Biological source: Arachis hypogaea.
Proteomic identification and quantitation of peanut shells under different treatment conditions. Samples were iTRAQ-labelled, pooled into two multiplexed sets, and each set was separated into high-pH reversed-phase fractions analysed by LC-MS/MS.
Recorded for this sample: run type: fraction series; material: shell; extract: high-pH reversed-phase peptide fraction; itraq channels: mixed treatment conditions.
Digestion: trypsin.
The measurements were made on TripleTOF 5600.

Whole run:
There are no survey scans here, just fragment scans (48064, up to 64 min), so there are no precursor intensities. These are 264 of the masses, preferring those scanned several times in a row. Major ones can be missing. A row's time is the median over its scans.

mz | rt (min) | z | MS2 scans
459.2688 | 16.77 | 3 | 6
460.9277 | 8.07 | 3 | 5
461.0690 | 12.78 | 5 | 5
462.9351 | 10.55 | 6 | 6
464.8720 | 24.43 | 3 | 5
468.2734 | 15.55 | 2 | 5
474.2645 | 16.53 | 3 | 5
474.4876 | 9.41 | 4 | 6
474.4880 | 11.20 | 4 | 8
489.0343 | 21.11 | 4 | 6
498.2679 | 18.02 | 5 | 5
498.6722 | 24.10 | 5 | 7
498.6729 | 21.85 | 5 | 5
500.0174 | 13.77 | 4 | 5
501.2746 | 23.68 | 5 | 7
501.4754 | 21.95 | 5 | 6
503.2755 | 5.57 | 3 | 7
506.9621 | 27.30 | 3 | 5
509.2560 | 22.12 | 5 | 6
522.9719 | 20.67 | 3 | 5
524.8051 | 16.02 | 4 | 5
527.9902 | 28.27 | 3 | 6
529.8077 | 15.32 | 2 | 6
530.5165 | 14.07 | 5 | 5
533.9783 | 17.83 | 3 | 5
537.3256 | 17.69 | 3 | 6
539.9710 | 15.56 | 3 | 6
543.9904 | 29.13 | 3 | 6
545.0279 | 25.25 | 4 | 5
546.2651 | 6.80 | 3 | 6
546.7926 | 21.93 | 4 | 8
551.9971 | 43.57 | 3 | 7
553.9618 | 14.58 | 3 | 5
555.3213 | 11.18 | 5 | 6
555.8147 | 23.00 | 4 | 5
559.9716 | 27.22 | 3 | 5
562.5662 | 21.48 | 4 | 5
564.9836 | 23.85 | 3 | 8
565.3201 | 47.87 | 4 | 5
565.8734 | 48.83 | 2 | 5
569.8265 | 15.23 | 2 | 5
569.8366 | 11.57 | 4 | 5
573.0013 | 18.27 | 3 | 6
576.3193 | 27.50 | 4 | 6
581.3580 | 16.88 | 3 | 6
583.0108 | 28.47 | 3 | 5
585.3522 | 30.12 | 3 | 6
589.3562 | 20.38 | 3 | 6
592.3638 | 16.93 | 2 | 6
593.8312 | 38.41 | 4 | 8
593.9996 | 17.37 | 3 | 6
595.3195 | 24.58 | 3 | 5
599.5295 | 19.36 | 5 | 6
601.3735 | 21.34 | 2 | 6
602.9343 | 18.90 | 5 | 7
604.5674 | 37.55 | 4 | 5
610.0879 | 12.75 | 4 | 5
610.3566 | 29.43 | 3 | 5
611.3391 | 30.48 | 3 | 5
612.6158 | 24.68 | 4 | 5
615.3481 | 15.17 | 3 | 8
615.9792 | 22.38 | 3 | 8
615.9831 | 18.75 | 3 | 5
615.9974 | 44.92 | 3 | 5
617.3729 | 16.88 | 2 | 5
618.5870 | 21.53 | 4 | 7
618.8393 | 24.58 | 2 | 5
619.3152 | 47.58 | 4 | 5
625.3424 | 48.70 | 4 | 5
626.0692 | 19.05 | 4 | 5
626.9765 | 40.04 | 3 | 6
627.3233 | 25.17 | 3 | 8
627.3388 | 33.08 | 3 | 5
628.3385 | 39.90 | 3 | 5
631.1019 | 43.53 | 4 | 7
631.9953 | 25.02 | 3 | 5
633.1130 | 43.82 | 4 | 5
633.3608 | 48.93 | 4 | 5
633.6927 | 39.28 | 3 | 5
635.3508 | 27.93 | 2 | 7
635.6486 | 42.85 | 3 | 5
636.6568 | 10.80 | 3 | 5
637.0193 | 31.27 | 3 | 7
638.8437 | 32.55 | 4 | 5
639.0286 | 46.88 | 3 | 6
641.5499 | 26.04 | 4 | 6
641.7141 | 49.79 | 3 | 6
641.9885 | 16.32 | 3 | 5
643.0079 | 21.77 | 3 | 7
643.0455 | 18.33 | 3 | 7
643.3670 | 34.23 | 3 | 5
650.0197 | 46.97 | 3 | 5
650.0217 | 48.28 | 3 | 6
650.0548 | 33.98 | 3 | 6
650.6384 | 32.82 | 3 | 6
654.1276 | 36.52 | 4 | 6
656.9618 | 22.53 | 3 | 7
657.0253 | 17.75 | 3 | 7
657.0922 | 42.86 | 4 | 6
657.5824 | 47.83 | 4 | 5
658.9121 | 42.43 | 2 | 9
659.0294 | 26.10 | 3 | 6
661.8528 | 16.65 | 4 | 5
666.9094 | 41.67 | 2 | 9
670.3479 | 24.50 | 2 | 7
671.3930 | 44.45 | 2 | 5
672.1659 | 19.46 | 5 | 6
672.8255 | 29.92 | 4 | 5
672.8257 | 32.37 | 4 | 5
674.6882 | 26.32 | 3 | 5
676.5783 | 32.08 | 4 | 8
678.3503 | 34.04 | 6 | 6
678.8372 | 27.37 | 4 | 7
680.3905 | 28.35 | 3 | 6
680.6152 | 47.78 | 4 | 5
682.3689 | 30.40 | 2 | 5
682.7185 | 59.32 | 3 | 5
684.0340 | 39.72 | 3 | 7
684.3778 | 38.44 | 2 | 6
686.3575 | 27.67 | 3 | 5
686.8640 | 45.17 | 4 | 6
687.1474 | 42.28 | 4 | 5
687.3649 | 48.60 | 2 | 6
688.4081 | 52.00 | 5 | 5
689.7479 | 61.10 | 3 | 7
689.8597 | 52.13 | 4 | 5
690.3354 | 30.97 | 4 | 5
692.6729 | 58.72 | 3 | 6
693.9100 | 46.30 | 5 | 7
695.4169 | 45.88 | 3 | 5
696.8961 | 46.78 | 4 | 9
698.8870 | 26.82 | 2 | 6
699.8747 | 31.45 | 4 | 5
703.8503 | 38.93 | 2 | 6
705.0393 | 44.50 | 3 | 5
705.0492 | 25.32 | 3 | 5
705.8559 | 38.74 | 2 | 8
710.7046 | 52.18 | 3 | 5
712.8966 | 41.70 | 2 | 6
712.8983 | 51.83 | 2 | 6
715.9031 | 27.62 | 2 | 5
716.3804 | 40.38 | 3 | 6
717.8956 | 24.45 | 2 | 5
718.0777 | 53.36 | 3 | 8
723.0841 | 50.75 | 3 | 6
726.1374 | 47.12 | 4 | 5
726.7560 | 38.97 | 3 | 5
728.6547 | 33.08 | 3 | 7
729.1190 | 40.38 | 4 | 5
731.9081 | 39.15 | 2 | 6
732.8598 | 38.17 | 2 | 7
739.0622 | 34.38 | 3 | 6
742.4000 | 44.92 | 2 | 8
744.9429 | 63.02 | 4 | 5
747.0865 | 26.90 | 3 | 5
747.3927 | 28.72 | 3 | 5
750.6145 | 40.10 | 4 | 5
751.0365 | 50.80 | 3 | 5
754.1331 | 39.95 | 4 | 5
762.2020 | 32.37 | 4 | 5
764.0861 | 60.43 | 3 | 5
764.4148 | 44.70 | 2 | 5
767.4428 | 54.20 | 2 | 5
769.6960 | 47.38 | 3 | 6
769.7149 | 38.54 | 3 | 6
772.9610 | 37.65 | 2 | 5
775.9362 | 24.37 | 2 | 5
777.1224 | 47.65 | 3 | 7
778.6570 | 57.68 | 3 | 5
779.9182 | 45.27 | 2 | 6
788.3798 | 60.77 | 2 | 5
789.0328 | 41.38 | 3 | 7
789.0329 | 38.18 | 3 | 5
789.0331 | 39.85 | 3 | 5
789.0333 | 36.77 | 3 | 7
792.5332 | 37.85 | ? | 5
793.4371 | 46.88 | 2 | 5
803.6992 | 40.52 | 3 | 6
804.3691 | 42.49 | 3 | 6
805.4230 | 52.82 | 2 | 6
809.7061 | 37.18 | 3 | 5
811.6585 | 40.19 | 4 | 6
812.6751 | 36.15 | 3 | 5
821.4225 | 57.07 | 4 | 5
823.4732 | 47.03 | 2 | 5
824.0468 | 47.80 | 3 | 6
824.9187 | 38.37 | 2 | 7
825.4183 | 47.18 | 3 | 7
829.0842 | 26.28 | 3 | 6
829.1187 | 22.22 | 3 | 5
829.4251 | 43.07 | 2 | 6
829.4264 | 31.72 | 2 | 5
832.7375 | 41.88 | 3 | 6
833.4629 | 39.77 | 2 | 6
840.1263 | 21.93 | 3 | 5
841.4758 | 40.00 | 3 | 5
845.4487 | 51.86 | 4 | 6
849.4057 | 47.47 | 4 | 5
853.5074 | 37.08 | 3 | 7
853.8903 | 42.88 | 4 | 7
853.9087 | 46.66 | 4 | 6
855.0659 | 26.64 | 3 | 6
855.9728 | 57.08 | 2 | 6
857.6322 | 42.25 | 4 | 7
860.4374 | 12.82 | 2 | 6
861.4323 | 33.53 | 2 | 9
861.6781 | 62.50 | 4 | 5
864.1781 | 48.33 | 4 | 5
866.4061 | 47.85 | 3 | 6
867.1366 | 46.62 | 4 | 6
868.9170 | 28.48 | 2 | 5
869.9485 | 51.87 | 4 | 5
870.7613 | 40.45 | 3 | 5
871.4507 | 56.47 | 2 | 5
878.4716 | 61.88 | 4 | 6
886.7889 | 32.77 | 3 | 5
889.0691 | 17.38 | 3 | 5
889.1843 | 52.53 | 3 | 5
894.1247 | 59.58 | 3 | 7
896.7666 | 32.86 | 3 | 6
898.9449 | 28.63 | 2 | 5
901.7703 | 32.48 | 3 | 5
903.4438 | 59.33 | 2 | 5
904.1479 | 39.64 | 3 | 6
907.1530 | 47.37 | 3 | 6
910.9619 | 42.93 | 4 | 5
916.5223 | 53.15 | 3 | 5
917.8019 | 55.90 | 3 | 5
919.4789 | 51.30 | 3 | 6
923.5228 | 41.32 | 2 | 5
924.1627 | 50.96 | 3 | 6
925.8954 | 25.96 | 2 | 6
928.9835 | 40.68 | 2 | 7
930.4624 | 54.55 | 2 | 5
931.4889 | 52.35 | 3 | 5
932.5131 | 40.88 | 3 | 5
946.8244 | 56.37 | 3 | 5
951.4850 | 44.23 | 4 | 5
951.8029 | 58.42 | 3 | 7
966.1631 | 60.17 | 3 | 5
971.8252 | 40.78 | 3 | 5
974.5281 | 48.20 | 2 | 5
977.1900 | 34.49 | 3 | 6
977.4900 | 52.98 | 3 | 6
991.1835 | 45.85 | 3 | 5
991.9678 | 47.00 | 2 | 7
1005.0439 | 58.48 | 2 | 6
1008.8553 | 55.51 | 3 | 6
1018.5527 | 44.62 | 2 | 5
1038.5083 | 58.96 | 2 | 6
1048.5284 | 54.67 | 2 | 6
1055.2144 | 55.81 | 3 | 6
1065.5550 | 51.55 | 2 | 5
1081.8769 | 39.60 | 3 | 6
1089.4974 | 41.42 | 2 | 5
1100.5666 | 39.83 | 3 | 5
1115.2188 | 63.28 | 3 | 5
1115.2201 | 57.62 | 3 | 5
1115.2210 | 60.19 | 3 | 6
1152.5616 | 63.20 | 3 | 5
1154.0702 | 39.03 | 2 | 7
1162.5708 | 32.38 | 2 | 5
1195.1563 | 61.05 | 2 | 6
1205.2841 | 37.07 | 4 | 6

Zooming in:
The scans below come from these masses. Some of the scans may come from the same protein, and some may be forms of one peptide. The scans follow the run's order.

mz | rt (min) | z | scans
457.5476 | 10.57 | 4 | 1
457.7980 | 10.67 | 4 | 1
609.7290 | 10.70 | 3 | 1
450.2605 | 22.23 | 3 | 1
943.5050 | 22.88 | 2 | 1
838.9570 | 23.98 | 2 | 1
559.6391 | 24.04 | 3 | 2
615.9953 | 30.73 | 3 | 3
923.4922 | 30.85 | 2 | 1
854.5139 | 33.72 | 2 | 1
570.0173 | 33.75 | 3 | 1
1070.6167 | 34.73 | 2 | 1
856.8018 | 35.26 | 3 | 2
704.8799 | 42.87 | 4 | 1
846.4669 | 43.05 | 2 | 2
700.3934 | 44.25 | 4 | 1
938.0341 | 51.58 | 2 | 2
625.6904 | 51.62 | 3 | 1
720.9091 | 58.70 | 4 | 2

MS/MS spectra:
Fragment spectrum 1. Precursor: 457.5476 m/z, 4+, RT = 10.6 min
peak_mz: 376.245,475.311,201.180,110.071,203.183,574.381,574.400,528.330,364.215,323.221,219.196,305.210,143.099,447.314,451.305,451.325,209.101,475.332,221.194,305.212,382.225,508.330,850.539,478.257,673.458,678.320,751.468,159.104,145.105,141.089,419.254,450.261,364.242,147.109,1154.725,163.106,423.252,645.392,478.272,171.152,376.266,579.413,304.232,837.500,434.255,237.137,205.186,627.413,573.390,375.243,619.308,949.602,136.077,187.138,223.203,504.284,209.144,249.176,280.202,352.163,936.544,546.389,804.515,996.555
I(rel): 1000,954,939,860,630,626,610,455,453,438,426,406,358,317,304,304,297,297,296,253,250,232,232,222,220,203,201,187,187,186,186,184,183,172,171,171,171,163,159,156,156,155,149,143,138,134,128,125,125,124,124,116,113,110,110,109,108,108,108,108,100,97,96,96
Marked peaks: 451.33 y1 +K(itraq8), 528.33 y4++ +GDK(itraq8), 1154.73 y5 +V, 627.41 y6++ +V, 376.25 b1 +(itraq8)-A, 475.31 b2 +V, 574.38 b3 +V, 673.46 b4 +V, 447.31 a2, 546.39 a3, 305.21 tag ion
Possible sequences: {"(itraq8)-AVVVVGDK(itraq8)K(itraq8)": 0.99}
From: Small ribosomal subunit protein uS5c (Ahy_B10g101078, A0A444WYM2)

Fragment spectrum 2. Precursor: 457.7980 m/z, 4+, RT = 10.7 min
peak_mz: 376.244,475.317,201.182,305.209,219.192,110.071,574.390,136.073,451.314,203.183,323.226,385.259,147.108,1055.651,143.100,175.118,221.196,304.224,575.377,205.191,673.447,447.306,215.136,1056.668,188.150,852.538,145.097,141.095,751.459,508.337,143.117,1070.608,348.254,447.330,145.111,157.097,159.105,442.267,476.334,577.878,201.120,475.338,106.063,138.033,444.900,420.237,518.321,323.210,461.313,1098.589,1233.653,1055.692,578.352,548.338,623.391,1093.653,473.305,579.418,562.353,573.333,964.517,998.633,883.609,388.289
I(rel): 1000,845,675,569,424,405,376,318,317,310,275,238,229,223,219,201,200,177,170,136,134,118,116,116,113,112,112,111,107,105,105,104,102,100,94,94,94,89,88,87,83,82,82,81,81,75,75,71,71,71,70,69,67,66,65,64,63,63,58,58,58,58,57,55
Marked peaks: 451.31 y1 +K(itraq8), 883.61 y2 +K(itraq8), 998.63 y3 +D, 1055.65 y4 +G, 577.88 y5++ +V, 376.24 b1 +(itraq8)-A, 475.32 b2 +V, 574.39 b3 +V, 673.45 b4 +V, 348.25 a1, 447.33 a2, 305.21 tag ion
Possible sequences: {"(itraq8)-AVVVVGDK(itraq8)K(itraq8) picked at isotope +1": 0.99}
From: Small ribosomal subunit protein uS5c (Ahy_B10g101078, A0A444WYM2)

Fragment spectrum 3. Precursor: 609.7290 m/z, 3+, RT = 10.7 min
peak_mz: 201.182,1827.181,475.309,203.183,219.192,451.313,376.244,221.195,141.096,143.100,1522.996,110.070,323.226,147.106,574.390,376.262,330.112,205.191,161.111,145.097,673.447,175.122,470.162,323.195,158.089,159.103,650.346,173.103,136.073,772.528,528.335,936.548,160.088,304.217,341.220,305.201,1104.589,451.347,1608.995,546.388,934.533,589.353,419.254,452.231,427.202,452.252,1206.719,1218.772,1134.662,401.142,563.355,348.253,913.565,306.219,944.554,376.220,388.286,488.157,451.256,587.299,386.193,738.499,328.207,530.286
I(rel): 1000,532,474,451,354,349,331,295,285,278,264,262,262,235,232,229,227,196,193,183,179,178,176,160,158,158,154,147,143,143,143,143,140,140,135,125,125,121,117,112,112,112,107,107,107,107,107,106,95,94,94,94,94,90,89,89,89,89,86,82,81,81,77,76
The same neutral mass as scan 1, at another charge and at about the same time. Recurring here: scan 1's b1, b2, b3, b4, y1 and y4++.
Marked peaks: 451.31 y1 +K(itraq8), 528.34 y4++ +GDK(itraq8), 376.24 b1 +(itraq8)-A, 475.31 b2 +V, 574.39 b3 +V, 673.45 b4 +V, 772.53 b5 +V, 944.55 b7 +GD, 348.25 a1, 546.39 a3
Possible sequences: {"(itraq8)-AVVVVGDK(itraq8)K(itraq8)": 0.99}
From: Small ribosomal subunit protein uS5c (Ahy_B10g101078, A0A444WYM2)

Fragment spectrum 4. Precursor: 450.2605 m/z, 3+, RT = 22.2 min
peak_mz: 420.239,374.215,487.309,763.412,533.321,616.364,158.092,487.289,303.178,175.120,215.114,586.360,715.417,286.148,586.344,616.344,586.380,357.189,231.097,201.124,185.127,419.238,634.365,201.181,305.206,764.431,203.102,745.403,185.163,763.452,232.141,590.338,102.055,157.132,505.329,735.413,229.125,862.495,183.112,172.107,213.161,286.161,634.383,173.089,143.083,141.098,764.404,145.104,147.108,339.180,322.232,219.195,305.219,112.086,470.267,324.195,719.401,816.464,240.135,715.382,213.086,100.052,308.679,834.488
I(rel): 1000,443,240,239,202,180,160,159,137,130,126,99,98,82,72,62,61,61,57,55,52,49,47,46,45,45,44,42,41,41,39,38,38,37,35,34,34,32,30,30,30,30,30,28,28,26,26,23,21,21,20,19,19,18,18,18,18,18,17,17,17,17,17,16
Marked peaks: 175.12 y1 +R, 232.14 y2 +G, 303.18 y3 +A, 374.22 y4 +A, 487.29 y5 +I, 586.36 y6 +V, 715.42 y7 +E, 816.46 y8 +T, 420.24 b1 +(itraq8)-D, 533.32 b2 +I, 634.37 b3 +T, 763.41 b4 +E, 862.50 b5 +V, 158.09 y1-NH3, 215.11 y2-NH3, 286.15 y3-NH3, 357.19 y4-NH3, 470.27 y5-NH3, 616.36 b3-H2O, 745.40 b4-H2O, 505.33 a2, 834.49 a5, 143.08 int. AA, 185.13 int. IA, 185.16 int. VI-CO, 203.10 int. TE-CO, 213.09 int. TE-H2O, 213.16 int. VI, 231.10 int. TE, 102.06 Imm-E, 112.09 Imm-R-NH3
Possible sequences: {"(itraq8)-DITEVIAAGR": 0.99}
From: 60S acidic ribosomal protein (Ahy_A02g005597, A0A445E7A5)

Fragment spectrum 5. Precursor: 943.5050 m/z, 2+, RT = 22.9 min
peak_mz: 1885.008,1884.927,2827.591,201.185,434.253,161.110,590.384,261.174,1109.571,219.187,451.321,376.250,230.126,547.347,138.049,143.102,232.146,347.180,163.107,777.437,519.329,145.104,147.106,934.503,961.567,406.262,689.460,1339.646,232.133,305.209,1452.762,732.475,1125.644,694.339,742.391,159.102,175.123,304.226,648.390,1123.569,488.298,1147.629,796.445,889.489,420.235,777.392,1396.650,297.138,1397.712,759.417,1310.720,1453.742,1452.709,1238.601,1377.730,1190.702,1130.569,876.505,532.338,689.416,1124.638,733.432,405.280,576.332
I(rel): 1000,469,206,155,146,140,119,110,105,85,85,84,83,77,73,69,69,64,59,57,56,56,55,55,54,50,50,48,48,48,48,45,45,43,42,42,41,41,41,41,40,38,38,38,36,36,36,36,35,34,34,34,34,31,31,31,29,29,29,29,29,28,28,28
Marked peaks: 742.39 y5, 1109.57 y9, 1238.60 y10 +E, 1339.65 y11 +T, 1452.76 y12 +L, 434.25 b1 +(itraq8)-E, 547.35 b2 +L, 648.39 b3 +T, 777.44 b4 +E, 759.42 b4-H2O, 406.26 a1, 934.50 p-H2O++
Possible sequences: {"(itraq8)-ELTEPAQAIYYQR": 0.90}
From: non-specific serine/threonine protein kinase (Ahy_A08g041035, A0A445C1F4)

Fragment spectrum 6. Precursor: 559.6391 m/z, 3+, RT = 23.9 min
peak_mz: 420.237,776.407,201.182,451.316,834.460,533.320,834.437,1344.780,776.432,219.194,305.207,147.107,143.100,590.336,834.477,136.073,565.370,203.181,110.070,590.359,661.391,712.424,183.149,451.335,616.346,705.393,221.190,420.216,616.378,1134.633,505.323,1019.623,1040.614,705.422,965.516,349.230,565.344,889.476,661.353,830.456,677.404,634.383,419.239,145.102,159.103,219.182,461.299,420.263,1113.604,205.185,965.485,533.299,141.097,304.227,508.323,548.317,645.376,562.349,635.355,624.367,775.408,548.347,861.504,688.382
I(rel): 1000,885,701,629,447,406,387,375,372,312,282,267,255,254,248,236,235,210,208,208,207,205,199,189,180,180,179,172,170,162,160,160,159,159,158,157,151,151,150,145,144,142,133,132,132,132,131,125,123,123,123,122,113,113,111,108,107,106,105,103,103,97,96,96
Marked peaks: 451.32 y1 +K(itraq8), 565.37 y2 +N, 712.42 y3 +F, 420.24 b1 +(itraq8)-D, 533.32 b2 +I, 705.39 b4 +TA, 834.46 b5 +E, 965.49 b6 +M, 616.35 b3-H2O, 505.32 a2
Possible sequences: {"(itraq8)-DITAEMFNK(itraq8)": 0.99}
From: MSP domain-containing protein (Ahy_A05g024560, A0A444Z8T6)

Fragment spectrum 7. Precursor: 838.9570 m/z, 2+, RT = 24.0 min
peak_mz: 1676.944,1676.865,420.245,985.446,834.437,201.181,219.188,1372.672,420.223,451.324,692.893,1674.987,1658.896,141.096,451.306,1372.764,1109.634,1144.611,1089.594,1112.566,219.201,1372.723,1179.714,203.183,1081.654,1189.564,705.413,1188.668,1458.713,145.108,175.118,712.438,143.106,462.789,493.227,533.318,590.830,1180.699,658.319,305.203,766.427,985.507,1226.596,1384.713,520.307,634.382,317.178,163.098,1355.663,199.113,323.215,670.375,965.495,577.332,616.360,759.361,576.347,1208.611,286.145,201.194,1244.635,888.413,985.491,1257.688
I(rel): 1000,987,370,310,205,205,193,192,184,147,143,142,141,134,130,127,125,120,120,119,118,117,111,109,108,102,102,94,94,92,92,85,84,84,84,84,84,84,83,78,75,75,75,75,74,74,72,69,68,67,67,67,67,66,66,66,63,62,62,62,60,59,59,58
Same neutral mass as scan 6, in a different charge state and at about the same time. Recurring here: that scan's b1, b2, b6, y1 and y3.
Marked peaks: 451.32 y1 +K(itraq8), 712.44 y3 +FN, 1144.61 y7, 1257.69 y8 +I, 420.25 b1 +(itraq8)-D, 533.32 b2 +I, 634.38 b3 +T, 705.41 b4 +A, 834.44 b5 +E, 965.50 b6 +M, 1112.57 b7 +F, 1226.60 b8 +N, 616.36 b3-H2O, 1208.61 b8-H2O
Possible sequences: {"(itraq8)-DITAEMFNK(itraq8)": 0.99}
From: MSP domain-containing protein (Ahy_A05g024560, A0A444Z8T6)

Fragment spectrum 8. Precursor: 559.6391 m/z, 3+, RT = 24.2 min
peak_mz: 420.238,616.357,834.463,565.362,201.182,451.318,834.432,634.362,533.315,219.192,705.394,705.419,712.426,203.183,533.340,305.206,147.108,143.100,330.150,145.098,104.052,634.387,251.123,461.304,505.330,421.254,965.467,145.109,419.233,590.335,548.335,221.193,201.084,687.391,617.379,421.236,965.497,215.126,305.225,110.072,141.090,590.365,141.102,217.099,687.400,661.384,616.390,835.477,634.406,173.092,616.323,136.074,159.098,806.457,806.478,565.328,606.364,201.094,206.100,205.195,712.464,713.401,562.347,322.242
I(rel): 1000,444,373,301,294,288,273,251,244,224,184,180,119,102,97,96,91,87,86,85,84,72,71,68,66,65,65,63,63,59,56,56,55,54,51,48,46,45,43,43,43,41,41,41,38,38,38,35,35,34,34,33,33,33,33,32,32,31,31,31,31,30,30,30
Same precursor as scan 6 and at about the same time. Recurring here: that scan's b1, b2, b5, b6, y1, y2 and y3.
Marked peaks: 451.32 y1 +K(itraq8), 565.36 y2 +N, 712.43 y3 +F, 420.24 b1 +(itraq8)-D, 533.32 b2 +I, 634.36 b3 +T, 705.42 b4 +A, 834.46 b5 +E, 965.50 b6 +M, 548.34 y2-NH3, 616.36 b3-H2O, 687.40 b4-H2O, 505.33 a2, 806.46 a5, 145.10 int. TA-CO, 173.09 int. TA, 104.05 Imm-M
Possible sequences: {"(itraq8)-DITAEMFNK(itraq8)": 0.99}
From: MSP domain-containing protein (Ahy_A05g024560, A0A444Z8T6)

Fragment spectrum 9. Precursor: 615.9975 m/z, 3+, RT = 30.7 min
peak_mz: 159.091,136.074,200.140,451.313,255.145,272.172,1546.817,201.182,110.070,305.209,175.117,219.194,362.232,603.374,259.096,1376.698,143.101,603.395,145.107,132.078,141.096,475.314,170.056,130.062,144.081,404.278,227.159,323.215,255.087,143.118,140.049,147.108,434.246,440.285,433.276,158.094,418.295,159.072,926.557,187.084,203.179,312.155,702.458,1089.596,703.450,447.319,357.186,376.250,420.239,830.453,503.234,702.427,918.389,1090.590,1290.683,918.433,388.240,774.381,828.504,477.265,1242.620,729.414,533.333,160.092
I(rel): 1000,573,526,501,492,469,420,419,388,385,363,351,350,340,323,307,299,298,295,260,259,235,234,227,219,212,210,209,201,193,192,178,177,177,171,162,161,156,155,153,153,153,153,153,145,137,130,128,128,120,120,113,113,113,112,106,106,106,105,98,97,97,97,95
Marked peaks: 175.12 y1 +R, 918.39 y8, 362.23 b1 +(itraq8)-G, 475.31 b2 +L, 603.37 b3 +Q, 158.09 y1-NH3, 447.32 a2, 305.21 tag ion
Possible sequences: {"(itraq8)-GLQVLLADNDDVNR": 0.65, "(itraq8)-GQIVEAGGGGRGAC(cam)PR": 0.05}
The evidence is split between these peptides.
From: Ethylene receptor (Ahy_B09g098132, A0A444XR75), if the peptide is right

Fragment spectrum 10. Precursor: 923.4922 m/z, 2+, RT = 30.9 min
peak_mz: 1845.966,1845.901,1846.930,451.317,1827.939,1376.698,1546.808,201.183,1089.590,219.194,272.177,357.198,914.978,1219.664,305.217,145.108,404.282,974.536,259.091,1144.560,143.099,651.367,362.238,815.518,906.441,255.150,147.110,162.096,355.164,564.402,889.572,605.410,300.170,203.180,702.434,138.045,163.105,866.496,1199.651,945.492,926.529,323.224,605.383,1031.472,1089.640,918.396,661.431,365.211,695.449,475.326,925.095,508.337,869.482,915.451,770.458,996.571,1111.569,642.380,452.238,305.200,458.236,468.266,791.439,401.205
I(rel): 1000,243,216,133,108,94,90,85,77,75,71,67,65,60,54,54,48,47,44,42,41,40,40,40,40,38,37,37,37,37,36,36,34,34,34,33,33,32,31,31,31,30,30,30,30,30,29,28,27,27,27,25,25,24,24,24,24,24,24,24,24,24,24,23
Marked peaks: 918.40 y8, 1031.47 y9 +L, 1144.56 y10 +L, 362.24 b1 +(itraq8)-G, 475.33 b2 +L, 702.43 b4 +QV, 815.52 b5 +L, 914.98 p-NH3++
Possible sequences: {"(itraq8)-GLQVLLADNDDVNR": 0.90}
From: Ethylene receptor (Ahy_B09g098132, A0A444XR75)

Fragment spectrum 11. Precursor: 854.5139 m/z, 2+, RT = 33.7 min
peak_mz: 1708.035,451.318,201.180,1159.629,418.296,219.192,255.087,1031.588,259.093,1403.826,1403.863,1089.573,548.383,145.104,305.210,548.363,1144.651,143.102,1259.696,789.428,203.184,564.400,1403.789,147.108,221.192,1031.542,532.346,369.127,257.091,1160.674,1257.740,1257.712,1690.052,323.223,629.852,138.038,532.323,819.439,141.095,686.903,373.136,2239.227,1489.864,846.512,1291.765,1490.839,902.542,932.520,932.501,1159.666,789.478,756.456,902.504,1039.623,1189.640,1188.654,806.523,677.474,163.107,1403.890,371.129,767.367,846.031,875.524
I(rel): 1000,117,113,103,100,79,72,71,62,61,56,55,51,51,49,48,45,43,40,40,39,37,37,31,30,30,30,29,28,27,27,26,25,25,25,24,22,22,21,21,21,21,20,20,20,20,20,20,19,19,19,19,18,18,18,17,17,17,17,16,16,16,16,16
Marked peaks: 451.32 y1 +K(itraq8), 564.40 y2 +L, 677.47 y3 +L, 806.52 y4 +E, 418.30 b1 +(itraq8)-L, 532.35 b2 +N, 789.43 b4 +QE, 902.54 b5 +L, 1031.59 b6 +E, 1144.65 b7 +L, 1257.74 b8 +L, 1159.67 y7-NH3, 1708.04 p, 305.21 tag ion
Possible sequences: {"(itraq8)-LNQELELLK(itraq8)": 0.90}
From: MSP domain-containing protein (Ahy_A05g024560, A0A444Z8T6)

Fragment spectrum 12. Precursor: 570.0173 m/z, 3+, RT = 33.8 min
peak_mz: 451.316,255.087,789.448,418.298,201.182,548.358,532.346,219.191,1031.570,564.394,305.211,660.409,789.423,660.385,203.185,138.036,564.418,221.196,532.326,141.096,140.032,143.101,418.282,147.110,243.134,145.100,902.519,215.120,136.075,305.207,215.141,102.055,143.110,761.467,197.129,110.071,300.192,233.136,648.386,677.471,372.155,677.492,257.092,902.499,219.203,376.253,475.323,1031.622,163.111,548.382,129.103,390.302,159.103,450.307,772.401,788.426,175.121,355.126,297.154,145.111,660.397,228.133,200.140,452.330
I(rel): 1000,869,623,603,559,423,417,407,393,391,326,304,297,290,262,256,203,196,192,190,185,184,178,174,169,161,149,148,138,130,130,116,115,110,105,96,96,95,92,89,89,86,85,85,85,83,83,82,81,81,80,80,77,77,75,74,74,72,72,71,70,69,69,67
Same neutral mass as scan 11, at another charge and at about the same time. Shared peaks include that scan's b1, b2, b6, y1 and y2.
Marked peaks: 451.32 y1 +K(itraq8), 564.39 y2 +L, 677.49 y3 +L, 418.30 b1 +(itraq8)-L, 532.35 b2 +N, 660.40 b3 +Q, 789.45 b4 +E, 902.52 b5 +L, 1031.57 b6 +E, 1031.62 y6-NH3, 772.40 b4-NH3, 390.30 a1, 372.16 int. NQE, 102.06 Imm-E, 305.21 tag ion
Possible sequences: {"(itraq8)-LNQELELLK(itraq8)": 0.99}
From: MSP domain-containing protein (Ahy_A05g024560, A0A444Z8T6)

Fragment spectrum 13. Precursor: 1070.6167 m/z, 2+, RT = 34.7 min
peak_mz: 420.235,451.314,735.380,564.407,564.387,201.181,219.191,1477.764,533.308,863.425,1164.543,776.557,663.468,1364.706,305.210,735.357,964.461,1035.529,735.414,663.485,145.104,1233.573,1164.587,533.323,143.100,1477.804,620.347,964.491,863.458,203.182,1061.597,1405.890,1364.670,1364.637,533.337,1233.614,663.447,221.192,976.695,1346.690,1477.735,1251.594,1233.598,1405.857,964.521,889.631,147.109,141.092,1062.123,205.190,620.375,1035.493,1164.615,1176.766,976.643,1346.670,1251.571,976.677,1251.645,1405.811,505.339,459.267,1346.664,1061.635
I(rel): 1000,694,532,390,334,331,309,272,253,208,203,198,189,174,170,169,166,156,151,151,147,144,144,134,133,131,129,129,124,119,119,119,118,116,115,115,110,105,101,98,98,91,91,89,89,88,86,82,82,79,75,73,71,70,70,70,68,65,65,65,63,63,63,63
Marked peaks: 451.31 y1 +K(itraq8), 564.41 y2 +L, 663.47 y3 +V, 776.56 y4 +L, 889.63 y5 +L, 976.68 y6 +S, 1176.77 y8 +AE, 1405.86 y10 +QT, 420.24 b1 +(itraq8)-D, 533.32 b2 +I, 620.35 b3 +S, 735.38 b4 +D, 863.43 b5 +Q, 964.49 b6 +T, 1035.53 b7 +A, 1164.59 b8 +E, 1251.59 b9 +S, 1364.67 b10 +L, 1477.76 b11 +L, 1233.60 b9-H2O, 1346.67 b10-H2O, 1061.60 p-H2O++, 1062.12 p-NH3++, 305.21 tag ion
Possible sequences: {"(itraq8)-DISDQTAESLLVLK(itraq8)": 0.99}
From: Eukaryotic translation initiation factor 3 subunit I (Ahy_B03g061977, A0A444ZSN4)

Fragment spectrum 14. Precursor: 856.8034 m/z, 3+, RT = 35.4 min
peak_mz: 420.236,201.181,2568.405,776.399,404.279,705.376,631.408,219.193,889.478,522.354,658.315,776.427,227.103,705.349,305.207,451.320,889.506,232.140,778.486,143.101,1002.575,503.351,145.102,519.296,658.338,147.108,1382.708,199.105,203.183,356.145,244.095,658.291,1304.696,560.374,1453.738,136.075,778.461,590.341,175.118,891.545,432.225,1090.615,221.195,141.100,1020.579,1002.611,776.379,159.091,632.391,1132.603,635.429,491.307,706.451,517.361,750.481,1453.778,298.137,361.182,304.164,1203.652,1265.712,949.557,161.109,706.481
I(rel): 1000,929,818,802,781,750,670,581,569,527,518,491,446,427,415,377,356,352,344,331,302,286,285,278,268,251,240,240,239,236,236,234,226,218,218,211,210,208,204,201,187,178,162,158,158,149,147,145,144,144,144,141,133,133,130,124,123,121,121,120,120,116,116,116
Marked peaks: 175.12 y1 +R, 232.14 y2 +G, 361.18 y3 +E, 432.23 y4 +A, 658.32 y6 +PE, 1090.62 y7 +K(itraq8), 1382.71 y9 +YE, 1453.78 y10 +A, 420.24 b1 +(itraq8)-D, 590.34 b3 +VA, 705.38 b4 +D, 776.40 b5 +A, 889.51 b6 +I, 1002.58 b7 +L, 491.31 a2, 2568.41 p, 298.14 int. PEA, 136.08 Imm-Y
Possible sequences: {"(itraq8)-DVADAILLAYEK(itraq8)PEAEGR": 0.99}
From: Cinnamoyl-CoA reductase (DS421_19g636730, A0A6B9V3N5)

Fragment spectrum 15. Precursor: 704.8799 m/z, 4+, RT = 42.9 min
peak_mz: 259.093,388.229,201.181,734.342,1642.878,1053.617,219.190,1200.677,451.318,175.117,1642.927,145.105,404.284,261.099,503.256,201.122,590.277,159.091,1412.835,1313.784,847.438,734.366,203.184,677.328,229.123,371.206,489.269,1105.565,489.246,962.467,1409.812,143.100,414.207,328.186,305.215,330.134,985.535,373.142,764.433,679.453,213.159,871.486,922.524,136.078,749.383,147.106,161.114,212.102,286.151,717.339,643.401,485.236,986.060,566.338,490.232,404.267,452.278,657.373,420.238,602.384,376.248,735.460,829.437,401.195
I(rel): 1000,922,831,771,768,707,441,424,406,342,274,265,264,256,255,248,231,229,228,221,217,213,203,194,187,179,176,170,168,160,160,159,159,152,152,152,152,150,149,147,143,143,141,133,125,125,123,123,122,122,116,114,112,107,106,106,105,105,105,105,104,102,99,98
Marked peaks: 175.12 y1 +R, 388.23 y4 +GGV, 503.26 y5 +N(deam), 677.33 y7 +SS, 734.34 y8 +G, 847.44 y9 +L, 962.47 y10 +D, 1053.62 b4, 1200.68 b5 +F, 1313.78 b6 +L, 1412.84 b7 +V, 764.43 b8++ +D, 1642.88 b9 +D, 871.49 b10++ +V, 985.54 b12++ +LD, 371.21 y4-NH3, 404.27 b2-NH3++, 328.19 int. LVD, 490.23 int. NDFL
Possible sequences: {"(itraq8)-SK(itraq8)NDFLVDDVLDLGSSN(deam)GGVR": 0.99}
From: Methyltransferase type 11 domain-containing protein (Ahy_A06g026255, A0A445CJZ2)

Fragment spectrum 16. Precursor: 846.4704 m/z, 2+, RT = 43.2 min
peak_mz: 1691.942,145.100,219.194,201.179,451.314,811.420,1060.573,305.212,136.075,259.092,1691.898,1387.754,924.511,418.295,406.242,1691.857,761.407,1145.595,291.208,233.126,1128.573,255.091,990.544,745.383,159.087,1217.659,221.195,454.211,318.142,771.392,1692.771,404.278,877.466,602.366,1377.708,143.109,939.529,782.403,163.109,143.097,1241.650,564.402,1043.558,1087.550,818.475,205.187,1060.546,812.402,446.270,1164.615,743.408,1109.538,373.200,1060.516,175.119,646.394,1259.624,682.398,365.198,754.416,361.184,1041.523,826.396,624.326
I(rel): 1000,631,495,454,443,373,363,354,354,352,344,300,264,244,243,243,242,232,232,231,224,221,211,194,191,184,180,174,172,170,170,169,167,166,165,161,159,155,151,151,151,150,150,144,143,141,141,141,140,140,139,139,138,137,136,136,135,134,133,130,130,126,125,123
Marked peaks: 451.31 y1 +K(itraq8), 564.40 y2 +L, 624.33 b3 +(itraq8)-GFD, 771.39 b4 +F, 1128.57 b7 +IED, 1241.65 b8 +L, 1691.94 p, 305.21 tag ion
Possible sequences: {"(itraq8)-GFDFIEDLK(itraq8)": 0.20, "(itraq8)-VSDYSNASLK(itraq8)": 0.10}
The evidence is split between these peptides.
From: Peroxidase (Ahy_A03g015616, A0A445E0U7), if the peptide is right

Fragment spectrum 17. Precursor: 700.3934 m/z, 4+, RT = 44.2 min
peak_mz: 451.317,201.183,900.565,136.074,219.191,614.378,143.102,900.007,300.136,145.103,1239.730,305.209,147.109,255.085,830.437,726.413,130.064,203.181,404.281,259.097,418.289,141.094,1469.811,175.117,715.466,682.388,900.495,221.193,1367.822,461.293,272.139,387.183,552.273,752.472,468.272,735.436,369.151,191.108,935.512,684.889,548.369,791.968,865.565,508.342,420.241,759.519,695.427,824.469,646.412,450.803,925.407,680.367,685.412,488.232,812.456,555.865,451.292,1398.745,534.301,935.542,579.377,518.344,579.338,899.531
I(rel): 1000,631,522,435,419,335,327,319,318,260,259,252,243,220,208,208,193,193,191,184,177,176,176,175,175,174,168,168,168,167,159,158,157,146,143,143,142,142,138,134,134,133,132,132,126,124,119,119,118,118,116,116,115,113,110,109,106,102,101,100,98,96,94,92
Marked peaks: 451.32 y1 +K(itraq8), 614.38 y2 +Y, 468.27 b1 +(itraq8)-Y, 900.57 b2 +K(itraq8), 555.87 b4++ +PL, 684.89 b6++ +EE, 735.44 b7++ +T, 791.97 b8++ +L, 900.01 b10++ +TD, 935.51 b11++ +A, 812.46 y4-H2O, 726.41 b7-H2O++, 136.07 Imm-Y, 305.21 tag ion
Possible sequences: {"(itraq8)-YK(itraq8)PLEETLTDAVESYK(itraq8)": 0.99}
From: Cinnamoyl-CoA reductase (DS421_19g636730, A0A6B9V3N5)

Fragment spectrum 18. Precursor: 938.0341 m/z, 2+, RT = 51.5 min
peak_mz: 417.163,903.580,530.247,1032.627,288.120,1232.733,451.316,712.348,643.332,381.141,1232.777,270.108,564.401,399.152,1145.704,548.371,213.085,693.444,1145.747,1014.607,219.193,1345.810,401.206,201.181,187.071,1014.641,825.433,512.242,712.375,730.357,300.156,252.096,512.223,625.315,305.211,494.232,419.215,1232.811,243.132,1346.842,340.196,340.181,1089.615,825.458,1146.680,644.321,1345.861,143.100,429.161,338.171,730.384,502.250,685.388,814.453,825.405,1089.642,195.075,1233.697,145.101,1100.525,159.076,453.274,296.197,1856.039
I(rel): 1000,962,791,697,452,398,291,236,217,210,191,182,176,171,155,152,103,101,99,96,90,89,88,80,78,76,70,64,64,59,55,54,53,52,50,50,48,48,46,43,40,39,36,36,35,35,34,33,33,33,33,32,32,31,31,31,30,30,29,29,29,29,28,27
Marked peaks: 451.32 y1 +K(itraq8), 564.40 y2 +L, 693.44 y3 +E, 903.58 y5 +PL, 1032.63 y6 +E, 1145.70 y7 +I, 1232.73 y8 +S, 1345.81 y9 +L, 288.12 b3 +(ac)-STG, 417.16 b4 +E, 530.25 b5 +L, 643.33 b6 +L, 730.36 b7 +S, 1014.61 y6-H2O, 213.09 b2-H2O, 270.11 b3-H2O, 399.15 b4-H2O, 512.24 b5-H2O, 625.32 b6-H2O, 712.35 b7-H2O, 825.43 b8-H2O, 502.25 a5, 159.08 int. TG, 187.07 int. GE, 243.13 int. EL, 300.16 int. GEL, 305.21 tag ion
Possible sequences: {"(ac)-STGELLSIEPLELK(itraq8)": 0.99}
From: MSP domain-containing protein (Ahy_A05g024560, A0A444Z8T6)

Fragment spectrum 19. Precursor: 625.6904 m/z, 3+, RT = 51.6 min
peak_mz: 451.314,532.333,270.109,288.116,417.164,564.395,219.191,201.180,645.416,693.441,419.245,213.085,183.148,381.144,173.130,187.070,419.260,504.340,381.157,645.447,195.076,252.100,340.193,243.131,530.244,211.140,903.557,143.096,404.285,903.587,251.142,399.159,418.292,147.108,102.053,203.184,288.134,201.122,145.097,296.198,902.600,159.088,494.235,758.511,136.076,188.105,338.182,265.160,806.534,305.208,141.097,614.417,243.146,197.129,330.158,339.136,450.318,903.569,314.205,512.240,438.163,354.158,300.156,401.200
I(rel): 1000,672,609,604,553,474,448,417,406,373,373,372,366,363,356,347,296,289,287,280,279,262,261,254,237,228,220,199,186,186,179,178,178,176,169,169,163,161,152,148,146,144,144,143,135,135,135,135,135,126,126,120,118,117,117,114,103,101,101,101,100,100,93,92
Same neutral mass as scan 18, in a different charge state and at about the same time. Recurring here: scan 18's b3, b4, b5, y1, y2, y3 and y5.
Marked peaks: 451.31 y1 +K(itraq8), 564.40 y2 +L, 693.44 y3 +E, 806.53 y4 +L, 903.59 y5 +P, 288.12 b3 +(ac)-STG, 417.16 b4 +E, 530.24 b5 +L, 213.09 b2-H2O, 270.11 b3-H2O, 399.16 b4-H2O, 512.24 b5-H2O, 102.05 a1, 296.20 int. LLS-H2O, 300.16 int. GEL, 314.21 int. LLS, 401.20 int. TGEL
Possible sequences: {"(ac)-STGELLSIEPLELK(itraq8)": 0.99}
From: MSP domain-containing protein (Ahy_A05g024560, A0A444Z8T6)

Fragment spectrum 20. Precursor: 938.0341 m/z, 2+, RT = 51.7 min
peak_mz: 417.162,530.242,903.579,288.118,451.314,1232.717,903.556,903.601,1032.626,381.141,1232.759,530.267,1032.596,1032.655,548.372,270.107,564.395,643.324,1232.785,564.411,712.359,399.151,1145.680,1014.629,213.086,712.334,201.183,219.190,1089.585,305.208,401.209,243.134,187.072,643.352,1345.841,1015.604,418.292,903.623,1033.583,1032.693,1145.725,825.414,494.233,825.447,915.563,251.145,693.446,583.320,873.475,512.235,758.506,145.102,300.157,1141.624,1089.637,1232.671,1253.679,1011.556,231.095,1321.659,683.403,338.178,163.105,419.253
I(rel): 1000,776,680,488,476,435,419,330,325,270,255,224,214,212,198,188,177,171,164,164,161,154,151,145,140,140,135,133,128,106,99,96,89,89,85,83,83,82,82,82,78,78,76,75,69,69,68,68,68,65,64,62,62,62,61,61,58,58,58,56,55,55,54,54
Same precursor as scan 18 and at about the same time. Recurring here: scan 18's b6, y1, y2, y3, y5, y6, y7 and y8.
Marked peaks: 451.31 y1 +K(itraq8), 564.40 y2 +L, 693.45 y3 +E, 903.58 y5 +PL, 1032.63 y6 +E, 1145.73 y7 +I, 1232.76 y8 +S, 1345.84 y9 +L, 231.10 b2 +(ac)-ST, 288.12 b3 +G, 417.16 b4 +E, 530.24 b5 +L, 643.32 b6 +L, 1014.63 y6-H2O, 1015.60 y6-NH3, 213.09 b2-H2O, 270.11 b3-H2O, 399.15 b4-H2O, 512.24 b5-H2O, 712.36 b7-H2O, 825.45 b8-H2O, 187.07 int. GE, 243.13 int. EL, 300.16 int. GEL
Possible sequences: {"(ac)-STGELLSIEPLELK(itraq8)": 0.99}
From: MSP domain-containing protein (Ahy_A05g024560, A0A444Z8T6)

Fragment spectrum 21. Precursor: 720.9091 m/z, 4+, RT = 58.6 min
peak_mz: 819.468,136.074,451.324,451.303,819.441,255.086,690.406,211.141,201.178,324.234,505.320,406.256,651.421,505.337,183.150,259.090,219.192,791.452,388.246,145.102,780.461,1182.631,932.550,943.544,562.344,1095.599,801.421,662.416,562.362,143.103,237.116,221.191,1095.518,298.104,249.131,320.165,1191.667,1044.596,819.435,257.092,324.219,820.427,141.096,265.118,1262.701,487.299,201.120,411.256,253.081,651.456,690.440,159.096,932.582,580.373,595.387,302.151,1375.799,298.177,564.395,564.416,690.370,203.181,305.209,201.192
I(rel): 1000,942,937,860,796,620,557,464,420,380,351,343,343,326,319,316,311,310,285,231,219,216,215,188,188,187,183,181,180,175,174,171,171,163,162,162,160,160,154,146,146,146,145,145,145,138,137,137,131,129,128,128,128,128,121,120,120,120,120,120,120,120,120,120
Marked peaks: 451.32 y1 +K(itraq8), 564.40 y2 +L, 943.54 y5 +YES, 1044.60 y6 +T, 1191.67 y7 +F, 1262.70 y8 +A, 1375.80 y9 +L, 406.26 b1 +(itraq8)-T, 505.32 b2 +V, 562.34 b3 +G, 690.41 b4 +Q, 819.44 b5 +E, 932.55 b6 +I, 1095.60 b7 +Y, 1182.63 b8 +S, 662.42 a4, 791.45 a5, 298.18 int. SPL, 136.07 Imm-Y
Possible sequences: {"(itraq8)-TVGQEIYSPLLLAFTYESLK(itraq8)": 0.99}
From: Alpha-mannosidase (Ahy_B01g051388, A0A445ALP7)

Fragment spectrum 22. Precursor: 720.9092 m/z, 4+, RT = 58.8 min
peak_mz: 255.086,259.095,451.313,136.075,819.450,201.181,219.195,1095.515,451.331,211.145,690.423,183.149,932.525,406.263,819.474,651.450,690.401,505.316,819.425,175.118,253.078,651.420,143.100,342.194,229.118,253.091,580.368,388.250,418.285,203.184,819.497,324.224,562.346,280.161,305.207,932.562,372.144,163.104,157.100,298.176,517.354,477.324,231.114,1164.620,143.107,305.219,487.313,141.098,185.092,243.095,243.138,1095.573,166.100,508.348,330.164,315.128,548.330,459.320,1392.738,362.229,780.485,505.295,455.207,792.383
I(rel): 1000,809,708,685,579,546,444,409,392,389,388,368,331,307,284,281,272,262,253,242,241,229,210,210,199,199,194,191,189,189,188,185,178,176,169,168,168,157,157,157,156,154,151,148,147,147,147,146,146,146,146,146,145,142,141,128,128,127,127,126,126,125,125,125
The same precursor as scan 21 and at about the same time. The peaks in common include that scan's b1, b2, b3, b4, b5 and y1.
Marked peaks: 451.31 y1 +K(itraq8), 651.42 y3 +SL, 780.49 y4 +E, 406.26 b1 +(itraq8)-T, 505.32 b2 +V, 562.35 b3 +G, 690.40 b4 +Q, 819.45 b5 +E, 932.53 b6 +I, 1095.57 b7 +Y, 1392.74 b10 +SPL, 487.31 b2-H2O, 1164.62 b8-H2O, 477.32 a2, 280.16 int. SPL-H2O, 298.18 int. SPL, 315.13 int. GQE, 324.22 int. PLL, 330.16 int. ESL, 508.35 int. PLLLA, 136.08 Imm-Y
Possible sequences: {"(itraq8)-TVGQEIYSPLLLAFTYESLK(itraq8)": 0.90}
From: Alpha-mannosidase (Ahy_B01g051388, A0A445ALP7)

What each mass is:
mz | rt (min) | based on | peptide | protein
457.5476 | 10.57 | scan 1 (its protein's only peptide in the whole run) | (itraq8)-AVVVVGDK(itraq8)K(itraq8) | Small ribosomal subunit protein uS5c (A0A444WYM2) (rests on one peptide)
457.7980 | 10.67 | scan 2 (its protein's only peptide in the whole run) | (itraq8)-AVVVVGDK(itraq8)K(itraq8) picked at isotope +1 | Small ribosomal subunit protein uS5c (A0A444WYM2) (rests on one peptide)
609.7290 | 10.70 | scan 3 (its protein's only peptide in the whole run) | (itraq8)-AVVVVGDK(itraq8)K(itraq8) | Small ribosomal subunit protein uS5c (A0A444WYM2) (rests on one peptide)
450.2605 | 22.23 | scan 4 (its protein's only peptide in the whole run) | (itraq8)-DITEVIAAGR | 60S acidic ribosomal protein (A0A445E7A5) (rests on one peptide)
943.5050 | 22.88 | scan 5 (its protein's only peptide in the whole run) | (itraq8)-ELTEPAQAIYYQR | non-specific serine/threonine protein kinase (A0A445C1F4) (rests on one peptide)
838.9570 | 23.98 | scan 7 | (itraq8)-DITAEMFNK(itraq8) | MSP domain-containing protein (A0A444Z8T6)
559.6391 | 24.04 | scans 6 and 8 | (itraq8)-DITAEMFNK(itraq8) | MSP domain-containing protein (A0A444Z8T6)
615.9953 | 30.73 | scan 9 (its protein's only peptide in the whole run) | (itraq8)-GLQVLLADNDDVNR (uncertain) | Ethylene receptor (A0A444XR75), if the peptide is right (rests on one peptide)
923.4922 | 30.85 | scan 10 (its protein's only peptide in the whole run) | (itraq8)-GLQVLLADNDDVNR | Ethylene receptor (A0A444XR75) (rests on one peptide)
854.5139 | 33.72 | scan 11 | (itraq8)-LNQELELLK(itraq8) | MSP domain-containing protein (A0A444Z8T6)
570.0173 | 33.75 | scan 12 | (itraq8)-LNQELELLK(itraq8) | MSP domain-containing protein (A0A444Z8T6)
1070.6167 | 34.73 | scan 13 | (itraq8)-DISDQTAESLLVLK(itraq8) | Eukaryotic translation initiation factor 3 subunit I (A0A444ZSN4)
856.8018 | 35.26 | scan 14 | (itraq8)-DVADAILLAYEK(itraq8)PEAEGR | Cinnamoyl-CoA reductase (A0A6B9V3N5)
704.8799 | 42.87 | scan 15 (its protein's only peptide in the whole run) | (itraq8)-SK(itraq8)NDFLVDDVLDLGSSN(deam)GGVR | Methyltransferase type 11 domain-containing protein (A0A445CJZ2) (rests on one peptide)
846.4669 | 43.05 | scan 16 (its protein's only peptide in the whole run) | (itraq8)-GFDFIEDLK(itraq8) (only a guess) | Peroxidase (A0A445E0U7), if the peptide is right (rests on one peptide)
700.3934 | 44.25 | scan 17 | (itraq8)-YK(itraq8)PLEETLTDAVESYK(itraq8) | Cinnamoyl-CoA reductase (A0A6B9V3N5)
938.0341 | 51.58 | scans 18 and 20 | (ac)-STGELLSIEPLELK(itraq8) | MSP domain-containing protein (A0A444Z8T6)
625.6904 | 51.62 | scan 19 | (ac)-STGELLSIEPLELK(itraq8) | MSP domain-containing protein (A0A444Z8T6)
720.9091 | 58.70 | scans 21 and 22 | (itraq8)-TVGQEIYSPLLLAFTYESLK(itraq8) | Alpha-mannosidase (A0A445ALP7)

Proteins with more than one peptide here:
- Scans 6, 7, 8, 11, 12, 18, 19 and 20: 3 peptides of MSP domain-containing protein (Ahy_A05g024560, A0A444Z8T6). These scans cover residues 2-15, 102-110 and 201-209 of its 241 residues.
- Scans 14 and 17: 2 peptides of Cinnamoyl-CoA reductase (DS421_19g636730, A0A6B9V3N5). These scans cover residues 234-251 and 303-318 of its 326 residues.